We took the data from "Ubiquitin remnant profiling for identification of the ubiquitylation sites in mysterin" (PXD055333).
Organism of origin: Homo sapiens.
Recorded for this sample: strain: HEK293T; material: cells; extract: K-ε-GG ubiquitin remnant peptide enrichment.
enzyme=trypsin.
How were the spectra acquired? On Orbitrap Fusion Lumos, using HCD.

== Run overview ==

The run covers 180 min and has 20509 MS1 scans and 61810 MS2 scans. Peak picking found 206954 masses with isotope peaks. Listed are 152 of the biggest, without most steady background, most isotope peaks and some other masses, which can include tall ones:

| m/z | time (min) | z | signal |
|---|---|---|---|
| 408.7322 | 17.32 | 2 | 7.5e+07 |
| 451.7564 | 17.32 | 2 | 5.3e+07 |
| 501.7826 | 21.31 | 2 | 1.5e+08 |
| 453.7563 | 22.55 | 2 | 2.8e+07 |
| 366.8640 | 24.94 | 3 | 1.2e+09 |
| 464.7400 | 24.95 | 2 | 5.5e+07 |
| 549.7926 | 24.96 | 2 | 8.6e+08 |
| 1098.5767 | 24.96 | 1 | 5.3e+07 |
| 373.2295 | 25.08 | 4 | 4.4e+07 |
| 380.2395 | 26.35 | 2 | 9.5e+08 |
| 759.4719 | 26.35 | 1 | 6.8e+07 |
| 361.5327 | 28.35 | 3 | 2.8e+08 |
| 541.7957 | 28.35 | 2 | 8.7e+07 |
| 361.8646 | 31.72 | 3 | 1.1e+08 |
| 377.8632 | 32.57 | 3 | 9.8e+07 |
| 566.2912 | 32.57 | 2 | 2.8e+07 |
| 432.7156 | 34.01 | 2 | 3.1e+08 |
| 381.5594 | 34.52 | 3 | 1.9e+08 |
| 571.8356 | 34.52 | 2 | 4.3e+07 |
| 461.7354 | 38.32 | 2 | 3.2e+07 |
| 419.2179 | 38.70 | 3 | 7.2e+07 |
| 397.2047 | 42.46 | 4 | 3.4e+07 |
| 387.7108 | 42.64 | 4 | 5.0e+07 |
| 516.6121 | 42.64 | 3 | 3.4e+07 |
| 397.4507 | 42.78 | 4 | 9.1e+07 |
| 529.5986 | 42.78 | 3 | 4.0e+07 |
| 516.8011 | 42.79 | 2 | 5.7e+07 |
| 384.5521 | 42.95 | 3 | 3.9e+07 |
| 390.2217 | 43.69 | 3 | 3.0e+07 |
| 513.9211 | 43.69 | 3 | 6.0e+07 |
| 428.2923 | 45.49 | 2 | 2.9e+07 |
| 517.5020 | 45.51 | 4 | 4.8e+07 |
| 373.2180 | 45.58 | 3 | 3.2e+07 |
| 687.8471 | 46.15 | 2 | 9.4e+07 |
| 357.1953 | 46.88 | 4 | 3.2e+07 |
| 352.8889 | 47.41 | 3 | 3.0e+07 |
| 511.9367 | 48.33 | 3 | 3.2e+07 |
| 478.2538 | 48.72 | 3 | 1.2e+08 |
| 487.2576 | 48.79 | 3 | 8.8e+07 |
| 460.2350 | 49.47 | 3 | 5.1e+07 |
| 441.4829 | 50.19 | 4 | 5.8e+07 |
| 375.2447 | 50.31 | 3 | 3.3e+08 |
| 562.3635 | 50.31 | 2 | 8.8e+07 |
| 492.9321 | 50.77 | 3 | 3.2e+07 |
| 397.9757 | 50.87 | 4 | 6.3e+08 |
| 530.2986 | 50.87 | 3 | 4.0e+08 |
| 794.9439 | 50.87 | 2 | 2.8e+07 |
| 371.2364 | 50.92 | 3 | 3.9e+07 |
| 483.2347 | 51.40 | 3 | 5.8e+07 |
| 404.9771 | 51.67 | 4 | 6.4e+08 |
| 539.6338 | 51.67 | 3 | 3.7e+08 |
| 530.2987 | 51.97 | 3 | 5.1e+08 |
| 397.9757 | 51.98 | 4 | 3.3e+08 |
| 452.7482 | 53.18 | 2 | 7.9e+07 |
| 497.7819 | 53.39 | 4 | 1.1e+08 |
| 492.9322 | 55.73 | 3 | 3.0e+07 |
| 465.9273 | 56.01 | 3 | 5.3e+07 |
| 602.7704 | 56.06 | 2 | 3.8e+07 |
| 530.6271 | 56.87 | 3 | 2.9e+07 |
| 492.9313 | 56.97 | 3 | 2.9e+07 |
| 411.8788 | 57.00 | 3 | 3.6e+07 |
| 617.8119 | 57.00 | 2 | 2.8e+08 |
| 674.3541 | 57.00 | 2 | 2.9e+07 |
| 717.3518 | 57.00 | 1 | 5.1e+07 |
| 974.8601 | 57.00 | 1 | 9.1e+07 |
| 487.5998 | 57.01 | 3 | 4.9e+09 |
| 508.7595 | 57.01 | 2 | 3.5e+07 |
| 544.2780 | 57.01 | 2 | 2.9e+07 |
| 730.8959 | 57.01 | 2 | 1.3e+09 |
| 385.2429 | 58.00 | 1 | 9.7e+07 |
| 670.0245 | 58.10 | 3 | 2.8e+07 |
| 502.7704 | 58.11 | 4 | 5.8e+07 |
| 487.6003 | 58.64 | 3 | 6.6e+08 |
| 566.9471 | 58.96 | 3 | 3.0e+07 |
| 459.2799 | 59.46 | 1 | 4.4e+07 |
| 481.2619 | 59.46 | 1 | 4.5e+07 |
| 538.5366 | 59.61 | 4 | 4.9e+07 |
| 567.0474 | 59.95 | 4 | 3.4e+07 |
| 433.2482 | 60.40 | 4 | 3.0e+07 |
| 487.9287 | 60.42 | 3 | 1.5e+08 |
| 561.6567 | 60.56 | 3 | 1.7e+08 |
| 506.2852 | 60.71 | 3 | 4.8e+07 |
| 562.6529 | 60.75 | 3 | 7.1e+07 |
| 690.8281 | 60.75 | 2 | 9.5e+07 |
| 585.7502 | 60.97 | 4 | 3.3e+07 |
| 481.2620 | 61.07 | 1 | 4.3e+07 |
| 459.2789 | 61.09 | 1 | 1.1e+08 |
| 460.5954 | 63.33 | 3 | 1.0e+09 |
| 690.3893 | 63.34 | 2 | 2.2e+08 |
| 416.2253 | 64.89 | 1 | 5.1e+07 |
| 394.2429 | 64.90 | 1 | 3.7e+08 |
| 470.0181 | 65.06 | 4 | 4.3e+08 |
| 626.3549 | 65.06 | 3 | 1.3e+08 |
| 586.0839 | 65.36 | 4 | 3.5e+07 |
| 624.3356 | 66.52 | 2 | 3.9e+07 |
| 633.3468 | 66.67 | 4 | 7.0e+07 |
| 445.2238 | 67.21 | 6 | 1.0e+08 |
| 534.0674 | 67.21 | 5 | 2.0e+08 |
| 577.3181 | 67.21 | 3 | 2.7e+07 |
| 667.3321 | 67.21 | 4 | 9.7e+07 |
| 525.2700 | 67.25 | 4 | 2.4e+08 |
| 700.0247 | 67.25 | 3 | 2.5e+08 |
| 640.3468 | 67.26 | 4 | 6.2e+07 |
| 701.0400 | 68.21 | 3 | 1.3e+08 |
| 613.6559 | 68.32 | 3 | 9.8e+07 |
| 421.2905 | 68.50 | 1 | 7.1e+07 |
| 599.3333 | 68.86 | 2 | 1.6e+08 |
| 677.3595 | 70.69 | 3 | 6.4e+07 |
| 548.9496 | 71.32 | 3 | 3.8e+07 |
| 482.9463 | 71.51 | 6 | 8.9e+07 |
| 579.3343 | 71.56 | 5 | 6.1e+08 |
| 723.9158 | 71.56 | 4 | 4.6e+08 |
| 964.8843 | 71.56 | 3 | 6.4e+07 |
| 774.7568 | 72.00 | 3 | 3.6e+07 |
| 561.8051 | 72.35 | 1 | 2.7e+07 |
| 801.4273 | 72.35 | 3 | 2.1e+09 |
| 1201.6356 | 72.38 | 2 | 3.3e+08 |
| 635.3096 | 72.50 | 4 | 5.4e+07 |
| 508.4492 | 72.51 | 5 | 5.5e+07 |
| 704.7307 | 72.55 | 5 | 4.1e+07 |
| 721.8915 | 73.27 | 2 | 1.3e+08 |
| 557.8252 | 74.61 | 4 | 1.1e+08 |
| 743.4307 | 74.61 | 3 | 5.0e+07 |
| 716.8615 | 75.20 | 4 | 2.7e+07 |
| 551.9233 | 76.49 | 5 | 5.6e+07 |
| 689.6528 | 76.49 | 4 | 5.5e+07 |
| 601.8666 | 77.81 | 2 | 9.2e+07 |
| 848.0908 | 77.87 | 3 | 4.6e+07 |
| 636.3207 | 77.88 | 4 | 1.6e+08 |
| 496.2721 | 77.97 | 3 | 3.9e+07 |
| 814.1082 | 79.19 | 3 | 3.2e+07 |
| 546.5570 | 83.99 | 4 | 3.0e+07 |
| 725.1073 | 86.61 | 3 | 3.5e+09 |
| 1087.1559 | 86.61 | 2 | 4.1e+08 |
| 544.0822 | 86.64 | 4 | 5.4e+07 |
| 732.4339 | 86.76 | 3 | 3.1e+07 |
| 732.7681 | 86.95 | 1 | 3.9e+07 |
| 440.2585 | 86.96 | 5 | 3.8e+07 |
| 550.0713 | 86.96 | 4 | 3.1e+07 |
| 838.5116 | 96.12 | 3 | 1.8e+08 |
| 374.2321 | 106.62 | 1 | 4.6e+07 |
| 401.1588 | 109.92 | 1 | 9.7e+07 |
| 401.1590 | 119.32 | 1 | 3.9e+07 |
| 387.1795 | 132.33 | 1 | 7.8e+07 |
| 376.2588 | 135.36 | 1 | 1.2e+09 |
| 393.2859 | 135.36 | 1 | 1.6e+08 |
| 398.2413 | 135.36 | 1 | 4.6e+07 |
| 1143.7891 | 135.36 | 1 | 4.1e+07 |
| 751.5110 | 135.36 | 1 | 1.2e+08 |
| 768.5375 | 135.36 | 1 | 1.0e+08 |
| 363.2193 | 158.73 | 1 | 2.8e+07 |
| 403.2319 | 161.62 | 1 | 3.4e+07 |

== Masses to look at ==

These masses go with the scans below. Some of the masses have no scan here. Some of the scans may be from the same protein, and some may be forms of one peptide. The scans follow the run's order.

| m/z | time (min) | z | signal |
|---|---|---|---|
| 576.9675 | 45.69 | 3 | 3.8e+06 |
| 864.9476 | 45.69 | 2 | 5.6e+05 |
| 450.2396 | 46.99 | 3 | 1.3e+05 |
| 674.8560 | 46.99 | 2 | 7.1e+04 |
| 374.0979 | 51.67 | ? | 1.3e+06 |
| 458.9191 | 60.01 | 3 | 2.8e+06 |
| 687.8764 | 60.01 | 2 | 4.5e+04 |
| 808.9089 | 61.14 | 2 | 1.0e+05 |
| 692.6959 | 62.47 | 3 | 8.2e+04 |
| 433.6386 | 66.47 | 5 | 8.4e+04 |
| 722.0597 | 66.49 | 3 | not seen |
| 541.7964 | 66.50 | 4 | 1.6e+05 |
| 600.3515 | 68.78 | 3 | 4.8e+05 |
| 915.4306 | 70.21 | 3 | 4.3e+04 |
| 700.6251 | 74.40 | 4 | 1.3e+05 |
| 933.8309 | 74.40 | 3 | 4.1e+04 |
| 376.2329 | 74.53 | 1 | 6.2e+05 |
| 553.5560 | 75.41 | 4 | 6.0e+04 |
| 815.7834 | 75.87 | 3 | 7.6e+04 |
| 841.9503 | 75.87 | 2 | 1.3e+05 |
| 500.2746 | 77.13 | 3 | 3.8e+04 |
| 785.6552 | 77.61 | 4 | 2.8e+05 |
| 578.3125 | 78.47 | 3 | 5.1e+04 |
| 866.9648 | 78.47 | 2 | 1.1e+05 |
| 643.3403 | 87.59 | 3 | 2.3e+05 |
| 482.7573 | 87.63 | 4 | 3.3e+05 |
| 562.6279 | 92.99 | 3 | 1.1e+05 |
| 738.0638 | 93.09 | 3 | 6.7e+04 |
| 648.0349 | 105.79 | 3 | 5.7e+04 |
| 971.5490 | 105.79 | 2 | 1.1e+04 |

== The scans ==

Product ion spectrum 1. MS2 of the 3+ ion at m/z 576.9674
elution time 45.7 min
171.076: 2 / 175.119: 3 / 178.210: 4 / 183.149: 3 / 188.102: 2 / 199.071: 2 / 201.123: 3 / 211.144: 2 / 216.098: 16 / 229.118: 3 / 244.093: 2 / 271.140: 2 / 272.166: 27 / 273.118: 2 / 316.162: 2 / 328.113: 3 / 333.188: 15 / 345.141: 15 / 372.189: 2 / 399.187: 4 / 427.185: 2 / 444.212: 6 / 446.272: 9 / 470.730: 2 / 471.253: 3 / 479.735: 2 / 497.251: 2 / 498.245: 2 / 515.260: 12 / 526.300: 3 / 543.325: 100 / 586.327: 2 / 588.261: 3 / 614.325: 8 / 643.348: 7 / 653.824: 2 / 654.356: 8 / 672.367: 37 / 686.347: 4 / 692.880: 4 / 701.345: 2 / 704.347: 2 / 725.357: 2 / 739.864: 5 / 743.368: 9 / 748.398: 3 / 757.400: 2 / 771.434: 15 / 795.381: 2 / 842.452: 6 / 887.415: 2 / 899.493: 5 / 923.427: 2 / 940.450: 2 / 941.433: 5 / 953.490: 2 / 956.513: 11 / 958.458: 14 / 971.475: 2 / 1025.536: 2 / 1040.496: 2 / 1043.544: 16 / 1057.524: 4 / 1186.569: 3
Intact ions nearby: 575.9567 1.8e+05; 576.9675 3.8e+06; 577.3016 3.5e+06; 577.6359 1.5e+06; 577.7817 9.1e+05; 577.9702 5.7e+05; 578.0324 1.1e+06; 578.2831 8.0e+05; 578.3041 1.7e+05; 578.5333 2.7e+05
Peak identities: y1 +R (175.12), y3 +GT (333.19), y4 +L (446.27), y5 +P (543.33), y5²⁺ (272.17), y6 +E (672.37), y7 +V (771.43), y9 +GA (899.49), y10 +G (956.51), y11 +S (1043.54), y12²⁺ +K(gg) (643.35), y13²⁺ +V (692.88), y14²⁺ +E (757.40), b2 +TN (216.10), b3 +E (345.14), b4 +V (444.21), b5 +K(gg) (686.35), b8 +SGG (887.42), b9 +A (958.46), b9²⁺ (479.74), b10 +V (1057.52), b11 +E (1186.57), y3-NH3 (316.16), y5-NH3 (526.30), y6-H2O (654.36), y11-H2O (1025.54), y14-H2O²⁺ (748.40), b2-NH3 (199.07), b3-NH3 (328.11), b4-NH3 (427.19), b9-H2O (940.45), b9-NH3 (941.43), b9-H2O²⁺ (470.73), b10-NH3 (1040.50), a2 (188.10), int. PL-CO (183.15), int. EV-CO (201.12), int. PL (211.14), int. EV (229.12), int. NE (244.09), int. SGGA (273.12), int. EVK(gg) (471.25)
Peptide call: TNEVK(gg)SGGAVEPLGTR
Conf.: 0.99
Source protein: Zinc finger protein ZPR1 (ZPR1, O75312)

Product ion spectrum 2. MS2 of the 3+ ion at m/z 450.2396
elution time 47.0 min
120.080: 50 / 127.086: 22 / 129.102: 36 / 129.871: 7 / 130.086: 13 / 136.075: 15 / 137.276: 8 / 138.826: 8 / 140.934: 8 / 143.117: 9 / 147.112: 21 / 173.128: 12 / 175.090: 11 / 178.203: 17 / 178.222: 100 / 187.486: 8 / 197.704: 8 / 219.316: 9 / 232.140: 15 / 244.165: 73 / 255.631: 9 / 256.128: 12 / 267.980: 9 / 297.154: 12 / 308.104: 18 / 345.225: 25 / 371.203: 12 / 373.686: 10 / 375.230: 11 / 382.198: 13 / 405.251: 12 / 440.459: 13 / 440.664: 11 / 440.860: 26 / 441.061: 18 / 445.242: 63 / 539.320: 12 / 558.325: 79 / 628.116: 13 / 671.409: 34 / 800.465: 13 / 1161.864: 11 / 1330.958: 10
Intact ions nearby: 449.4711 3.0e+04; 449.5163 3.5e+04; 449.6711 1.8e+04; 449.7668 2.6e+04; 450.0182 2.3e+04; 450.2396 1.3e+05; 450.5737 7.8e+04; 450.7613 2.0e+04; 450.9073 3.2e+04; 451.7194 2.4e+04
Peak identities: y1 +K (147.11), y2 +P (244.17), y4 +SN (445.24), y5 +L (558.33), y6 +I (671.41), b2 +FC(cam) (308.10), y1-H2O (129.10), y1-NH3 (130.09), immonium F (120.08)
Peptide call: FC(cam)K(gg)QILSNPK
Conf.: 0.99
Source protein: N-alpha-acetyltransferase 15, NatA auxiliary subunit (NAA15, Q9BXJ9)

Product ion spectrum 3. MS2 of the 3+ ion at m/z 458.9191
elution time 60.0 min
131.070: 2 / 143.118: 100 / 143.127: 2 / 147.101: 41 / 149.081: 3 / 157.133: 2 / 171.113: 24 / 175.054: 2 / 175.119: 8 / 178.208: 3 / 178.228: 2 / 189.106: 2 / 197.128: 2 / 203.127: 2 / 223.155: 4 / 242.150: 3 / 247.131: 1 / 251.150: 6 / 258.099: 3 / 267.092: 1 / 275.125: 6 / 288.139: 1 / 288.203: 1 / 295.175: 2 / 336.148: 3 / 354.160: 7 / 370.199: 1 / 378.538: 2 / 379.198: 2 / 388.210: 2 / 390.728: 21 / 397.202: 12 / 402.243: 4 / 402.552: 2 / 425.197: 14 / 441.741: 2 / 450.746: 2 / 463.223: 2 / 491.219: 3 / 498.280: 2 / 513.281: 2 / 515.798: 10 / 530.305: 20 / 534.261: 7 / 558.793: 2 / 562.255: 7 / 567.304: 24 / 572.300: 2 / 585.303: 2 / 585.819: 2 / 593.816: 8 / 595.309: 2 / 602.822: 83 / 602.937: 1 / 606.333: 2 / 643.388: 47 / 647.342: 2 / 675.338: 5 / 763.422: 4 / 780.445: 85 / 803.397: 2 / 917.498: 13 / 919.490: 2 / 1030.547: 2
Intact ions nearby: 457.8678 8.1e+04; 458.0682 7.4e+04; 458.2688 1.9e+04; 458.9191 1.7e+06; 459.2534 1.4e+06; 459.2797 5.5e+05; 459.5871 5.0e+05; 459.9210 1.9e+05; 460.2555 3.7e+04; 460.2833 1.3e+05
Peak identities: y1 +R (175.12), y2 +L (288.20), y3 +N (402.24), y4 +Q (530.31), y5 +L (643.39), y6 +H (780.45), y6²⁺ (390.73), y7 +H (917.50), y8²⁺ +L (515.80), y9²⁺ +C (567.30), y9³⁺ (378.54), y10²⁺ +A (602.82), b2 +GL (171.11), b3 +A (242.15), y4-NH3 (513.28), y6-NH3 (763.42), y7-NH3²⁺ (450.75), y9-NH3²⁺ (558.79), a2 (143.12), int. AC (175.05), int. LH-CO (223.16), int. HH-CO (247.13), int. LH (251.15), int. HH (275.13), int. LAC (288.14), int. CLH (354.16), int. LHH (388.21), int. ACLH (425.20), int. CLHH (491.22)
Peptide call: GLACLHHLQNLR
Conf.: 0.99
Source protein: Distal membrane-arm assembly complex protein 2 (DMAC2, Q9NW81)

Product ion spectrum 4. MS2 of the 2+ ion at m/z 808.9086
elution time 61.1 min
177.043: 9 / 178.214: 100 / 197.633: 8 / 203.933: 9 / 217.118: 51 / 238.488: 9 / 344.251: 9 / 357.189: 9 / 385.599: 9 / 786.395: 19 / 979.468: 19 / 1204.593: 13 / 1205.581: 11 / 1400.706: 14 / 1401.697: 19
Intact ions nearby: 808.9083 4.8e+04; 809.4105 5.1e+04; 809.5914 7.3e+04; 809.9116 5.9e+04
Peak identities: y2 +PT (217.12), b3 +GGK(gg) (357.19), b9 (979.47), b11 +PQ (1204.59), b13 +PV (1400.71)
Peptide call: GGK(gg)PEPPAMPQPVPT
Conf.: 0.90
Source protein: Small ribosomal subunit protein uS3 (RPS3, P23396)

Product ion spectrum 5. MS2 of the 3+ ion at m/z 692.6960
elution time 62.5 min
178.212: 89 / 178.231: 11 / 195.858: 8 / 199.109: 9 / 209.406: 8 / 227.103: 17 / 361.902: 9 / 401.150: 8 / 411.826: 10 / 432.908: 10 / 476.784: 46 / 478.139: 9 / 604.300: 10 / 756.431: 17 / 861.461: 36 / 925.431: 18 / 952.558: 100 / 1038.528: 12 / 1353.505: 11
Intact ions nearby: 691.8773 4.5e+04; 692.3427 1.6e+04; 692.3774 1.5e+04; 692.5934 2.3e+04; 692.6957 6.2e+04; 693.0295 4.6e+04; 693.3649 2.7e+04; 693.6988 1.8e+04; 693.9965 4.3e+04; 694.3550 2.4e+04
Peak identities: y5 (756.43), y7 +PV (952.56), y7²⁺ (476.78), y15²⁺ (861.46), int. PE-CO (199.11), int. PE (227.10)
Peptide call: GAPEPGTQDASIPVEK(gg)LPR
Conf.: 0.60
Source protein: NAD-dependent protein deacylase sirtuin-5, mitochondrial (SIRT5, Q9NXA8), if the peptide is right

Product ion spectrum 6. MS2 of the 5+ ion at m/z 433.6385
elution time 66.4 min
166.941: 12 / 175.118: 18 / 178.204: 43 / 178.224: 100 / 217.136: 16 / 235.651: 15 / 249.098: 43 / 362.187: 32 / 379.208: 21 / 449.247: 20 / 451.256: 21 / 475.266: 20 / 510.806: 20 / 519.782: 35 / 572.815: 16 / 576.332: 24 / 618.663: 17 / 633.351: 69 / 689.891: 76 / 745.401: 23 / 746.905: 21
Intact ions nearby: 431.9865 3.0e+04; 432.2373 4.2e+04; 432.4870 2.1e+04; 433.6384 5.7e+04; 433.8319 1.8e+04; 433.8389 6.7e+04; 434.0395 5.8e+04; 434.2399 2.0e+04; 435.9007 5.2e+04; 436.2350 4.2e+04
Peak identities: y1 +R (175.12), y6 (745.40), y7²⁺ +R (451.26), y8²⁺ +H (519.78), y9²⁺ +L (576.33), y10²⁺ +N (633.35), y11²⁺ +L (689.89), b3 +QHL (379.21), y12-NH3²⁺ (746.91), b2-NH3 (249.10), b3-NH3 (362.19), b4-NH3 (475.27)
Peptide call: QHLIYMLNLHRPTC(cam)IVR
Conf.: 0.99
Source protein: Cyclic AMP-dependent transcription factor ATF-3 (ATF3, P18847)

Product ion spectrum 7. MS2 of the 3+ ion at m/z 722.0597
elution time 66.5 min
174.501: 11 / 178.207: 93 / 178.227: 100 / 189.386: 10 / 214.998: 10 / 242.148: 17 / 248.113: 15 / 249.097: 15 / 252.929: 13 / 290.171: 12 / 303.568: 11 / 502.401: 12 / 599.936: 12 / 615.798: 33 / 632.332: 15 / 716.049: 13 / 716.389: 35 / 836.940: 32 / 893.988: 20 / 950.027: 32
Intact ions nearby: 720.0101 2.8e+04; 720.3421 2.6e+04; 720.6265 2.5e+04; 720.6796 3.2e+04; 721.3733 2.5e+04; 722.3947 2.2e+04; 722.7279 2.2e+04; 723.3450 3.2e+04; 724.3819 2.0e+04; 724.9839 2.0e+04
Peak identities: y13²⁺ (836.94), y15²⁺ +LI (950.03), b10²⁺ (632.33), b2-H2O (248.11), b2-NH3 (249.10), precursor-H2O³⁺ (716.05), precursor-NH3³⁺ (716.39)
Peptide call: QHLIYMLNLHRPTC(cam)IVR
Conf.: 0.60
Source protein: Cyclic AMP-dependent transcription factor ATF-3 (ATF3, P18847), if the peptide is right

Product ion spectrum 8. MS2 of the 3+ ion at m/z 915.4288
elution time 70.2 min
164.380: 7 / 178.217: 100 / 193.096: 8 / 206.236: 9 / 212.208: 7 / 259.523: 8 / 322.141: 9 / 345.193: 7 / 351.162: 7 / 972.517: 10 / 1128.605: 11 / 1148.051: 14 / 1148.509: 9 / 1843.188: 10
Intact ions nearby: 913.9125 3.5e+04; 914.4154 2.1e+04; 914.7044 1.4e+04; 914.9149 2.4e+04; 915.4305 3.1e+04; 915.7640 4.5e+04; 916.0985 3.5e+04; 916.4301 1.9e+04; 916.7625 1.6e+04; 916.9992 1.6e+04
Peak identities: y7 (972.52), y9 +GV (1128.61), b3 +TGY (322.14)
Peptide call: TGYESGEYEMLGEGLGVK(gg)ETPQQK
Conf.: 0.55
Source protein: Dynactin subunit 2 (DCTN2, Q13561), if the peptide is right

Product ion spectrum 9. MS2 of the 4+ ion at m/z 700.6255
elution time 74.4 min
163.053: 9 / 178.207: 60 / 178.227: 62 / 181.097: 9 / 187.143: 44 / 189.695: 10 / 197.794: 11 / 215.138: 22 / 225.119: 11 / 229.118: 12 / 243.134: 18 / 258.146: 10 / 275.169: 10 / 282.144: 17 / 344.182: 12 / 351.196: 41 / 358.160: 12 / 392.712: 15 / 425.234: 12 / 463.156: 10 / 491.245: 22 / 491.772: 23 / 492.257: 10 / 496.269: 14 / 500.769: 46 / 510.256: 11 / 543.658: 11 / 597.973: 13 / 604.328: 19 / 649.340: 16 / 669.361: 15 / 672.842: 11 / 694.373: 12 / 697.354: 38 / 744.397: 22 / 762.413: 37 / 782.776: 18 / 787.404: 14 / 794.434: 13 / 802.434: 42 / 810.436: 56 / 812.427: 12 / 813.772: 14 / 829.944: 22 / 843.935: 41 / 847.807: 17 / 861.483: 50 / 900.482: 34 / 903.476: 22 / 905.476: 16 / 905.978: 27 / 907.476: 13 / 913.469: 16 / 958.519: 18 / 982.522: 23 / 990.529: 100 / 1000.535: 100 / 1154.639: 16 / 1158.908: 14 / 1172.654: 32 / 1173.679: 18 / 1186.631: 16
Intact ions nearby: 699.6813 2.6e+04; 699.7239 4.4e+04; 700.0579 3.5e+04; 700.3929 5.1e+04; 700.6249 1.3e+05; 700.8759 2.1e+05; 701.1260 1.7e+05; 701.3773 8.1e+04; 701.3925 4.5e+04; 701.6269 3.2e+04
Peak identities: y2 +QK (275.17), y4 +SE (491.25), y5 +I (604.33), y6²⁺ +P (351.20), y7 +T (802.43), y8 +T (903.48), y9 +P (1000.54), y9²⁺ (500.77), y15²⁺ (905.48), b6 (649.34), b7 +I (762.41), b8 +V (861.48), b9 +E (990.53), b13²⁺ (787.40), b14²⁺ +I (843.94), b15²⁺ +L (900.48), y2-NH3 (258.15), y7-H2O²⁺ (392.71), y9-H2O (982.52), y9-H2O²⁺ (491.77), y9-NH3²⁺ (492.26), y12-H2O²⁺ (669.36), b7-H2O (744.40), int. EI-CO (215.14), int. VE (229.12), int. EI (243.13), int. DEI (358.16), int. PK(gg)DEI (697.35), int. PK(gg)DEIL (810.44), y15²⁺ iso1 (905.98)
Peptide call: LPDHVSIVEPK(gg)DEILPTTPISEQK
Conf.: 0.99
Source protein: Small ribosomal subunit protein uS3 (RPS3, P23396)

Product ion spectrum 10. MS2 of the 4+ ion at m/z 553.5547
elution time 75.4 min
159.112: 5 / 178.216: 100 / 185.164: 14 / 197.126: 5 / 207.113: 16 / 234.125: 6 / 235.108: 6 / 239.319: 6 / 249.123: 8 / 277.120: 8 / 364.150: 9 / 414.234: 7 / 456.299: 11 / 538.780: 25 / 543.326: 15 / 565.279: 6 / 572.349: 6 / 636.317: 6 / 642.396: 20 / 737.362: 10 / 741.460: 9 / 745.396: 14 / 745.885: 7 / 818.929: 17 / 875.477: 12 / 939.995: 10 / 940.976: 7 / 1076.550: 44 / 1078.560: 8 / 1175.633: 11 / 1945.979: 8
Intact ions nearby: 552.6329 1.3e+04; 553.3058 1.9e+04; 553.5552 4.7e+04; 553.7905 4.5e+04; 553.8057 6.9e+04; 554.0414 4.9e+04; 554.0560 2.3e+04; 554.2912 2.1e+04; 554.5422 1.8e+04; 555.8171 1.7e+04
Peak identities: y4 (456.30), y5 +S (543.33), y6 +V (642.40), y7 +V (741.46), a2 (185.16)
Peptide call: LVELLMHNDYK(gg)VVSPALR
Conf.: 0.60
Source protein: Importin subunit alpha-5 (KPNA1, P52294) (or a close relative), if the peptide is right

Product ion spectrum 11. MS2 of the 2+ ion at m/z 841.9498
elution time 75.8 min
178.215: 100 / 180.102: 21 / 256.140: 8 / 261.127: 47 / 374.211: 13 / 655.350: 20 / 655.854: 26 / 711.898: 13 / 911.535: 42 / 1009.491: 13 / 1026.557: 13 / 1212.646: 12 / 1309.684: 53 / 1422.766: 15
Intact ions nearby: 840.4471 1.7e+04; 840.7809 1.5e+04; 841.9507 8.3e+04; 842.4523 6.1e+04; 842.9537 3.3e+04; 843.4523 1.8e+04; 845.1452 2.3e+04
Peak identities: y8 (911.54), y9 +D (1026.56), y10 +W (1212.65), y11 +P (1309.68), y11²⁺ (655.35), y12 +L (1422.77), y12²⁺ (711.90), b2 +IM(ox) (261.13), b3 +L (374.21), b9-H2O (1009.49), y11²⁺ iso1 (655.85)
Peptide call: IM(ox)LPWDPTGK(gg)IGPK
Conf.: 0.80
Other possibilities: IM(ox)LPWDPTGKIGPK(gg) [0.05]
Source protein: Small ribosomal subunit protein uS3 (RPS3, P23396)

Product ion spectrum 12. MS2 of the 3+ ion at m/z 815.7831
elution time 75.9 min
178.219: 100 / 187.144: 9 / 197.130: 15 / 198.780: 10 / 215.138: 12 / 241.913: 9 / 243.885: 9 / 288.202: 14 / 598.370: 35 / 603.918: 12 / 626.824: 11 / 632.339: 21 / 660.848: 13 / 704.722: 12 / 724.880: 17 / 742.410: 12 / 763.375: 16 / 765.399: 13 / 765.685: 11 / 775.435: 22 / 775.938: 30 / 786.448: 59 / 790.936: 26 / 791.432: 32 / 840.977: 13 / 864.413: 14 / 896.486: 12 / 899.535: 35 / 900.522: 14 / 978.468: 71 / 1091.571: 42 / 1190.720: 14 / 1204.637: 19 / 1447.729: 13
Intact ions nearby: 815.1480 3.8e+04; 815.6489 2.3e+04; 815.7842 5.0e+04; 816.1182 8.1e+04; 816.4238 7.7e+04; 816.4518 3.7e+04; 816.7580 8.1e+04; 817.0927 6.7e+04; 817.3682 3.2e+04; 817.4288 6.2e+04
Peak identities: y6 (598.37), y8 +ST (786.45), y9 +I (899.54), y15²⁺ (775.44), b7 (896.49), b13-NH3²⁺ (765.40), y15²⁺ iso1 (775.94)
Peptide call: LLSK(gg)EPNPPIDEVISTPGVVAR
Conf.: 0.60
Source protein: Importin subunit alpha-5 (KPNA1, P52294), if the peptide is right

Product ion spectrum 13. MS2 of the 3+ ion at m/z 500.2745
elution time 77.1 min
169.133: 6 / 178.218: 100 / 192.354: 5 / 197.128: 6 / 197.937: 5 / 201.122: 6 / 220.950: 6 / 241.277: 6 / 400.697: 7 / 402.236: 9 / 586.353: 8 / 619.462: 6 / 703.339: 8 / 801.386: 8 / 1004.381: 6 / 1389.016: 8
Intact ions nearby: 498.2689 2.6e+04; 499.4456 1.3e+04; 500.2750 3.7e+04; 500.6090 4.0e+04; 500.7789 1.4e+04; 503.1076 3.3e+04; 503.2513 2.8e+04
Peak identities: y4 (402.24), y6 +WD (703.34), y7²⁺ +P (400.70)
Peptide call: VK(gg)IMLPWDPTGK
Conf.: 0.90
Source protein: Small ribosomal subunit protein uS3 (RPS3, P23396)

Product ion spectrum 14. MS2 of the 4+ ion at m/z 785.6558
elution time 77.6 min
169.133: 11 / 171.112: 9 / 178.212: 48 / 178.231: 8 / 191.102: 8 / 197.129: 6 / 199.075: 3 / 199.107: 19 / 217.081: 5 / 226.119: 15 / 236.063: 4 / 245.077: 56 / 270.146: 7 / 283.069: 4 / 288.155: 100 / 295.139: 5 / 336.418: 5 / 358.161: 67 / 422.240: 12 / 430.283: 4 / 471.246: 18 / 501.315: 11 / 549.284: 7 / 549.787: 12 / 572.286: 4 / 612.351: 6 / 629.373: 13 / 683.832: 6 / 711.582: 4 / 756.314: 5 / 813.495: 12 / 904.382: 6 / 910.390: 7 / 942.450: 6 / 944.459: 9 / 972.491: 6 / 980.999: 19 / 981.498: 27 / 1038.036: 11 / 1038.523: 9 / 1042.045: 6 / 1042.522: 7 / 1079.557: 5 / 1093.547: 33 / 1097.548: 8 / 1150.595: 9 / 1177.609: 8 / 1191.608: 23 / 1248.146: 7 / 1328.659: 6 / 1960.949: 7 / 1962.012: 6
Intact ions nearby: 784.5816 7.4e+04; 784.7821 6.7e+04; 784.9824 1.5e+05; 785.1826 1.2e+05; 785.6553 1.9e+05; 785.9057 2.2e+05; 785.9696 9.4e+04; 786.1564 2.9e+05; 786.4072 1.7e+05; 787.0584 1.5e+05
Peak identities: y2 +TA (191.10), y3 +P (288.16), y18²⁺ (972.49), b2 +DE (245.08), b3 +I (358.16), b4 +L (471.25), b21²⁺ (1150.60), b24²⁺ +MPQ (1328.66), y3-H2O (270.15), a2 (217.08), int. PQPV (422.24)
Peptide call: DEILPTTPISEQK(gg)GGKPEPPAMPQPVPTA
Conf.: 0.45
Other possibilities: DEILPTTPISEQKGGK(gg)PEPPAMPQPVPTA [0.40]
Source protein: Small ribosomal subunit protein uS3 (RPS3, P23396)

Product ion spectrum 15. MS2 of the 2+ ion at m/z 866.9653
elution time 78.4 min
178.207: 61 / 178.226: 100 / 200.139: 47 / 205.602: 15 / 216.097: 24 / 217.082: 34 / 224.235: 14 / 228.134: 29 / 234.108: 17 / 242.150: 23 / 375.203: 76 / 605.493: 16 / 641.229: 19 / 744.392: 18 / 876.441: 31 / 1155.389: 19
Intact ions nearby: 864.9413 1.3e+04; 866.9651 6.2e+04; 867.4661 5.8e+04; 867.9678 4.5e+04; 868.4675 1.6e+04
Peak identities: y2 +QS (234.11), y7 (876.44), b2 +NL (228.13), b3 +F (375.20), y2-H2O (216.10), y2-NH3 (217.08), a2 (200.14), int. IQ (242.15)
Peptide call: NLFIQQIK(gg)EGTLQS
Conf.: 0.90
Source protein: Cyclic AMP-dependent transcription factor ATF-3 (ATF3, P18847)

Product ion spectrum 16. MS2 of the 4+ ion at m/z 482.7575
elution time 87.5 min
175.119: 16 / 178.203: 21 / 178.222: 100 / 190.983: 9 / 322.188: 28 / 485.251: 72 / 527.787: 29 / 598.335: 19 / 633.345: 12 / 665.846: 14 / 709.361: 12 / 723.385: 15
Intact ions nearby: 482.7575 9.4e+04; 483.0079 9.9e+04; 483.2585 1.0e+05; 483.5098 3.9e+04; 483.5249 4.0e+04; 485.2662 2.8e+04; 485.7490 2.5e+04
Peak identities: y1 +R (175.12), y2 +F (322.19), y3 +Y (485.25), y4 +I (598.34), b6 (723.39), b9²⁺ +LFA (527.79), b11²⁺ +FE (665.85), y5-H2O (709.36)
Peptide call: NKIETHLFAFEIYFR
Conf.: 0.90
Source protein: N-alpha-acetyltransferase 15, NatA auxiliary subunit (NAA15, Q9BXJ9)

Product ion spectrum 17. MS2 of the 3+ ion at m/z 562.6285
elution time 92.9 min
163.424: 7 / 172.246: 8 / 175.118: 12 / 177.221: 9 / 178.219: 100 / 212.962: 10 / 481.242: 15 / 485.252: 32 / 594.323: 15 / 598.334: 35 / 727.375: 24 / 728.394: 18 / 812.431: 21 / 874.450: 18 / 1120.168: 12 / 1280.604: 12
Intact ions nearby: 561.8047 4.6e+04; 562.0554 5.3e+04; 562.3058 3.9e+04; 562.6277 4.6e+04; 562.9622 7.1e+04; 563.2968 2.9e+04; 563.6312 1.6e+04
Relative to scan 16, this peptide measures about 242.14 Da lighter. Shared peaks include that scan's y1, y3 and y4. Moved by the same mass: that scan's b6 to 481.24 (b4 here).
Peak identities: y1 +R (175.12), y3 +YF (485.25), y4 +I (598.33), y5 +E (727.38), y6 +F (874.45), b4 (481.24), b5 +L (594.32), b7 +FA (812.43)
Peptide call: IETHLFAFEIYFR
Conf.: 0.99
Source protein: N-alpha-acetyltransferase 15, NatA auxiliary subunit (NAA15, Q9BXJ9)

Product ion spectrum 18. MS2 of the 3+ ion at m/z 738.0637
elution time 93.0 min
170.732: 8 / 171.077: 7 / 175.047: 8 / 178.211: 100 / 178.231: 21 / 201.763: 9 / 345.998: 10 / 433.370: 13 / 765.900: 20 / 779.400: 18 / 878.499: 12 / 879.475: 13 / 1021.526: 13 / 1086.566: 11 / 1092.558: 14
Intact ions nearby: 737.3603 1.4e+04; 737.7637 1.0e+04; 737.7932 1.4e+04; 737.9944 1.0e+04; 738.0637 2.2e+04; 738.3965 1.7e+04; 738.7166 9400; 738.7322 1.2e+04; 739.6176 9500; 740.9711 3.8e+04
Peak identities: y6 (779.40), y8 +EL (1021.53), y9 +A (1092.56), b13-NH3²⁺ (765.90)
Peptide call: KFVADGIFK(gg)AELNEFLTR
Conf.: 0.40
Other possibilities: K(gg)FVADGIFKAELNEFLTR [0.20]
Source protein: Small ribosomal subunit protein uS3 (RPS3, P23396), if the peptide is right

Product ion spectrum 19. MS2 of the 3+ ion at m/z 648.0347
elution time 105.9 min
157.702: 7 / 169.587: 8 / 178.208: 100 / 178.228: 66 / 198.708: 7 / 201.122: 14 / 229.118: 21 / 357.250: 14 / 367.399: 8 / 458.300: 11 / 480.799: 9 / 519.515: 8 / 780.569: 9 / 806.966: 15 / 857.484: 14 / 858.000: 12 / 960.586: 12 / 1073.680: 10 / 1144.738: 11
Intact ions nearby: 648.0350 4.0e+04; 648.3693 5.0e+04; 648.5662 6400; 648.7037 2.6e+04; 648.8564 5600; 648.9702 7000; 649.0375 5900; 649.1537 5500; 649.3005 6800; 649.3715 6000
Peak identities: y3 +PLK (357.25), y4 +T (458.30), y7 +K(gg)FL (960.59), y7²⁺ (480.80), y8 +I (1073.68), y13²⁺ (806.97), y14²⁺ +T (857.48), b2 +VE (229.12), a2 (201.12)
Peptide call: VETPLEEAIK(gg)FLTPLK
Conf.: 0.90
Source protein: N-alpha-acetyltransferase 15, NatA auxiliary subunit (NAA15, Q9BXJ9)

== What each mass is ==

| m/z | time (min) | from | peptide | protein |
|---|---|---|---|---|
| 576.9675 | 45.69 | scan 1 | TNEVK(gg)SGGAVEPLGTR | ZPR1 |
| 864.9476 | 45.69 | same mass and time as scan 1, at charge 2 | TNEVK(gg)SGGAVEPLGTR | ZPR1 |
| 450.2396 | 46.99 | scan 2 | FC(cam)K(gg)QILSNPK | NAA15 |
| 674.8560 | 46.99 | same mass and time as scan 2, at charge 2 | FC(cam)K(gg)QILSNPK | NAA15 |
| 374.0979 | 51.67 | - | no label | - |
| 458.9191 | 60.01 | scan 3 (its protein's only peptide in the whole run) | GLACLHHLQNLR | DMAC2 (rests on one peptide) |
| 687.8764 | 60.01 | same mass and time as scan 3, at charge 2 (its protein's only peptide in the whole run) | GLACLHHLQNLR | DMAC2 (rests on one peptide) |
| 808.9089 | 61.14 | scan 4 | GGK(gg)PEPPAMPQPVPT | RPS3 |
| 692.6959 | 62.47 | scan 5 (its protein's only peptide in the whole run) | GAPEPGTQDASIPVEK(gg)LPR (uncertain) | SIRT5, if the peptide is right (rests on one peptide) |
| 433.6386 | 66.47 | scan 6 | QHLIYMLNLHRPTC(cam)IVR | ATF3 |
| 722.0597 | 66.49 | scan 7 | QHLIYMLNLHRPTC(cam)IVR (uncertain) | ATF3, if the peptide is right |
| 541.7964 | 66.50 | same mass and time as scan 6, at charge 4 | QHLIYMLNLHRPTC(cam)IVR | ATF3 |
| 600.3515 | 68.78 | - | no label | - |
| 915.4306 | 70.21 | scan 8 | TGYESGEYEMLGEGLGVK(gg)ETPQQK (uncertain) | DCTN2, if the peptide is right |
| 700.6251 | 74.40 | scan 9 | LPDHVSIVEPK(gg)DEILPTTPISEQK | RPS3 |
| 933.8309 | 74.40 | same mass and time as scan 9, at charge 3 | LPDHVSIVEPK(gg)DEILPTTPISEQK | RPS3 |
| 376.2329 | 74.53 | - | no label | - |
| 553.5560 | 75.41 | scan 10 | LVELLMHNDYK(gg)VVSPALR (uncertain) | KPNA1 (or a close relative), if the peptide is right |
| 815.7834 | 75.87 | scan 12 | LLSK(gg)EPNPPIDEVISTPGVVAR (uncertain) | KPNA1, if the peptide is right |
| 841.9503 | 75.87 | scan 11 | IM(ox)LPWDPTGK(gg)IGPK (site uncertain) | RPS3 |
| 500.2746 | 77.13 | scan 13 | VK(gg)IMLPWDPTGK | RPS3 |
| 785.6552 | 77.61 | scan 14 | DEILPTTPISEQK(gg)GGKPEPPAMPQPVPTA (site uncertain) | RPS3 |
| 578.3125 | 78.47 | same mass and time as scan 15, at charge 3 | NLFIQQIK(gg)EGTLQS | ATF3 |
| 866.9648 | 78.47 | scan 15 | NLFIQQIK(gg)EGTLQS | ATF3 |
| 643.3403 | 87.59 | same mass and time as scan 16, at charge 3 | NKIETHLFAFEIYFR | NAA15 |
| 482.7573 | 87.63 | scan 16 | NKIETHLFAFEIYFR | NAA15 |
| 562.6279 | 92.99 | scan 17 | IETHLFAFEIYFR | NAA15 |
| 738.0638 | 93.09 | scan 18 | KFVADGIFK(gg)AELNEFLTR (only a guess) | RPS3, if the peptide is right |
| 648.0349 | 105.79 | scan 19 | VETPLEEAIK(gg)FLTPLK | NAA15 |
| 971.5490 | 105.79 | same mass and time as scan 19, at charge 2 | VETPLEEAIK(gg)FLTPLK | NAA15 |

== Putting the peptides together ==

- Scans 2, 16, 17 and 19: 4 peptides of N-alpha-acetyltransferase 15, NatA auxiliary subunit (NAA15, Q9BXJ9). These scans cover residues 32-41, 650-665 and 670-684 of its 866 residues.
- Scans 4, 9, 11, 13 and 14: 5 peptides of Small ribosomal subunit protein uS3 (RPS3, P23396). These scans cover residues 186-201 and 204-243 of its 243 residues. Scan 18 may belong here too.
- Scans 6 and 15: 2 peptides of Cyclic AMP-dependent transcription factor ATF-3 (ATF3, P18847). These scans cover residues 140-156 and 168-181 of its 181 residues. Scan 7 may belong here too.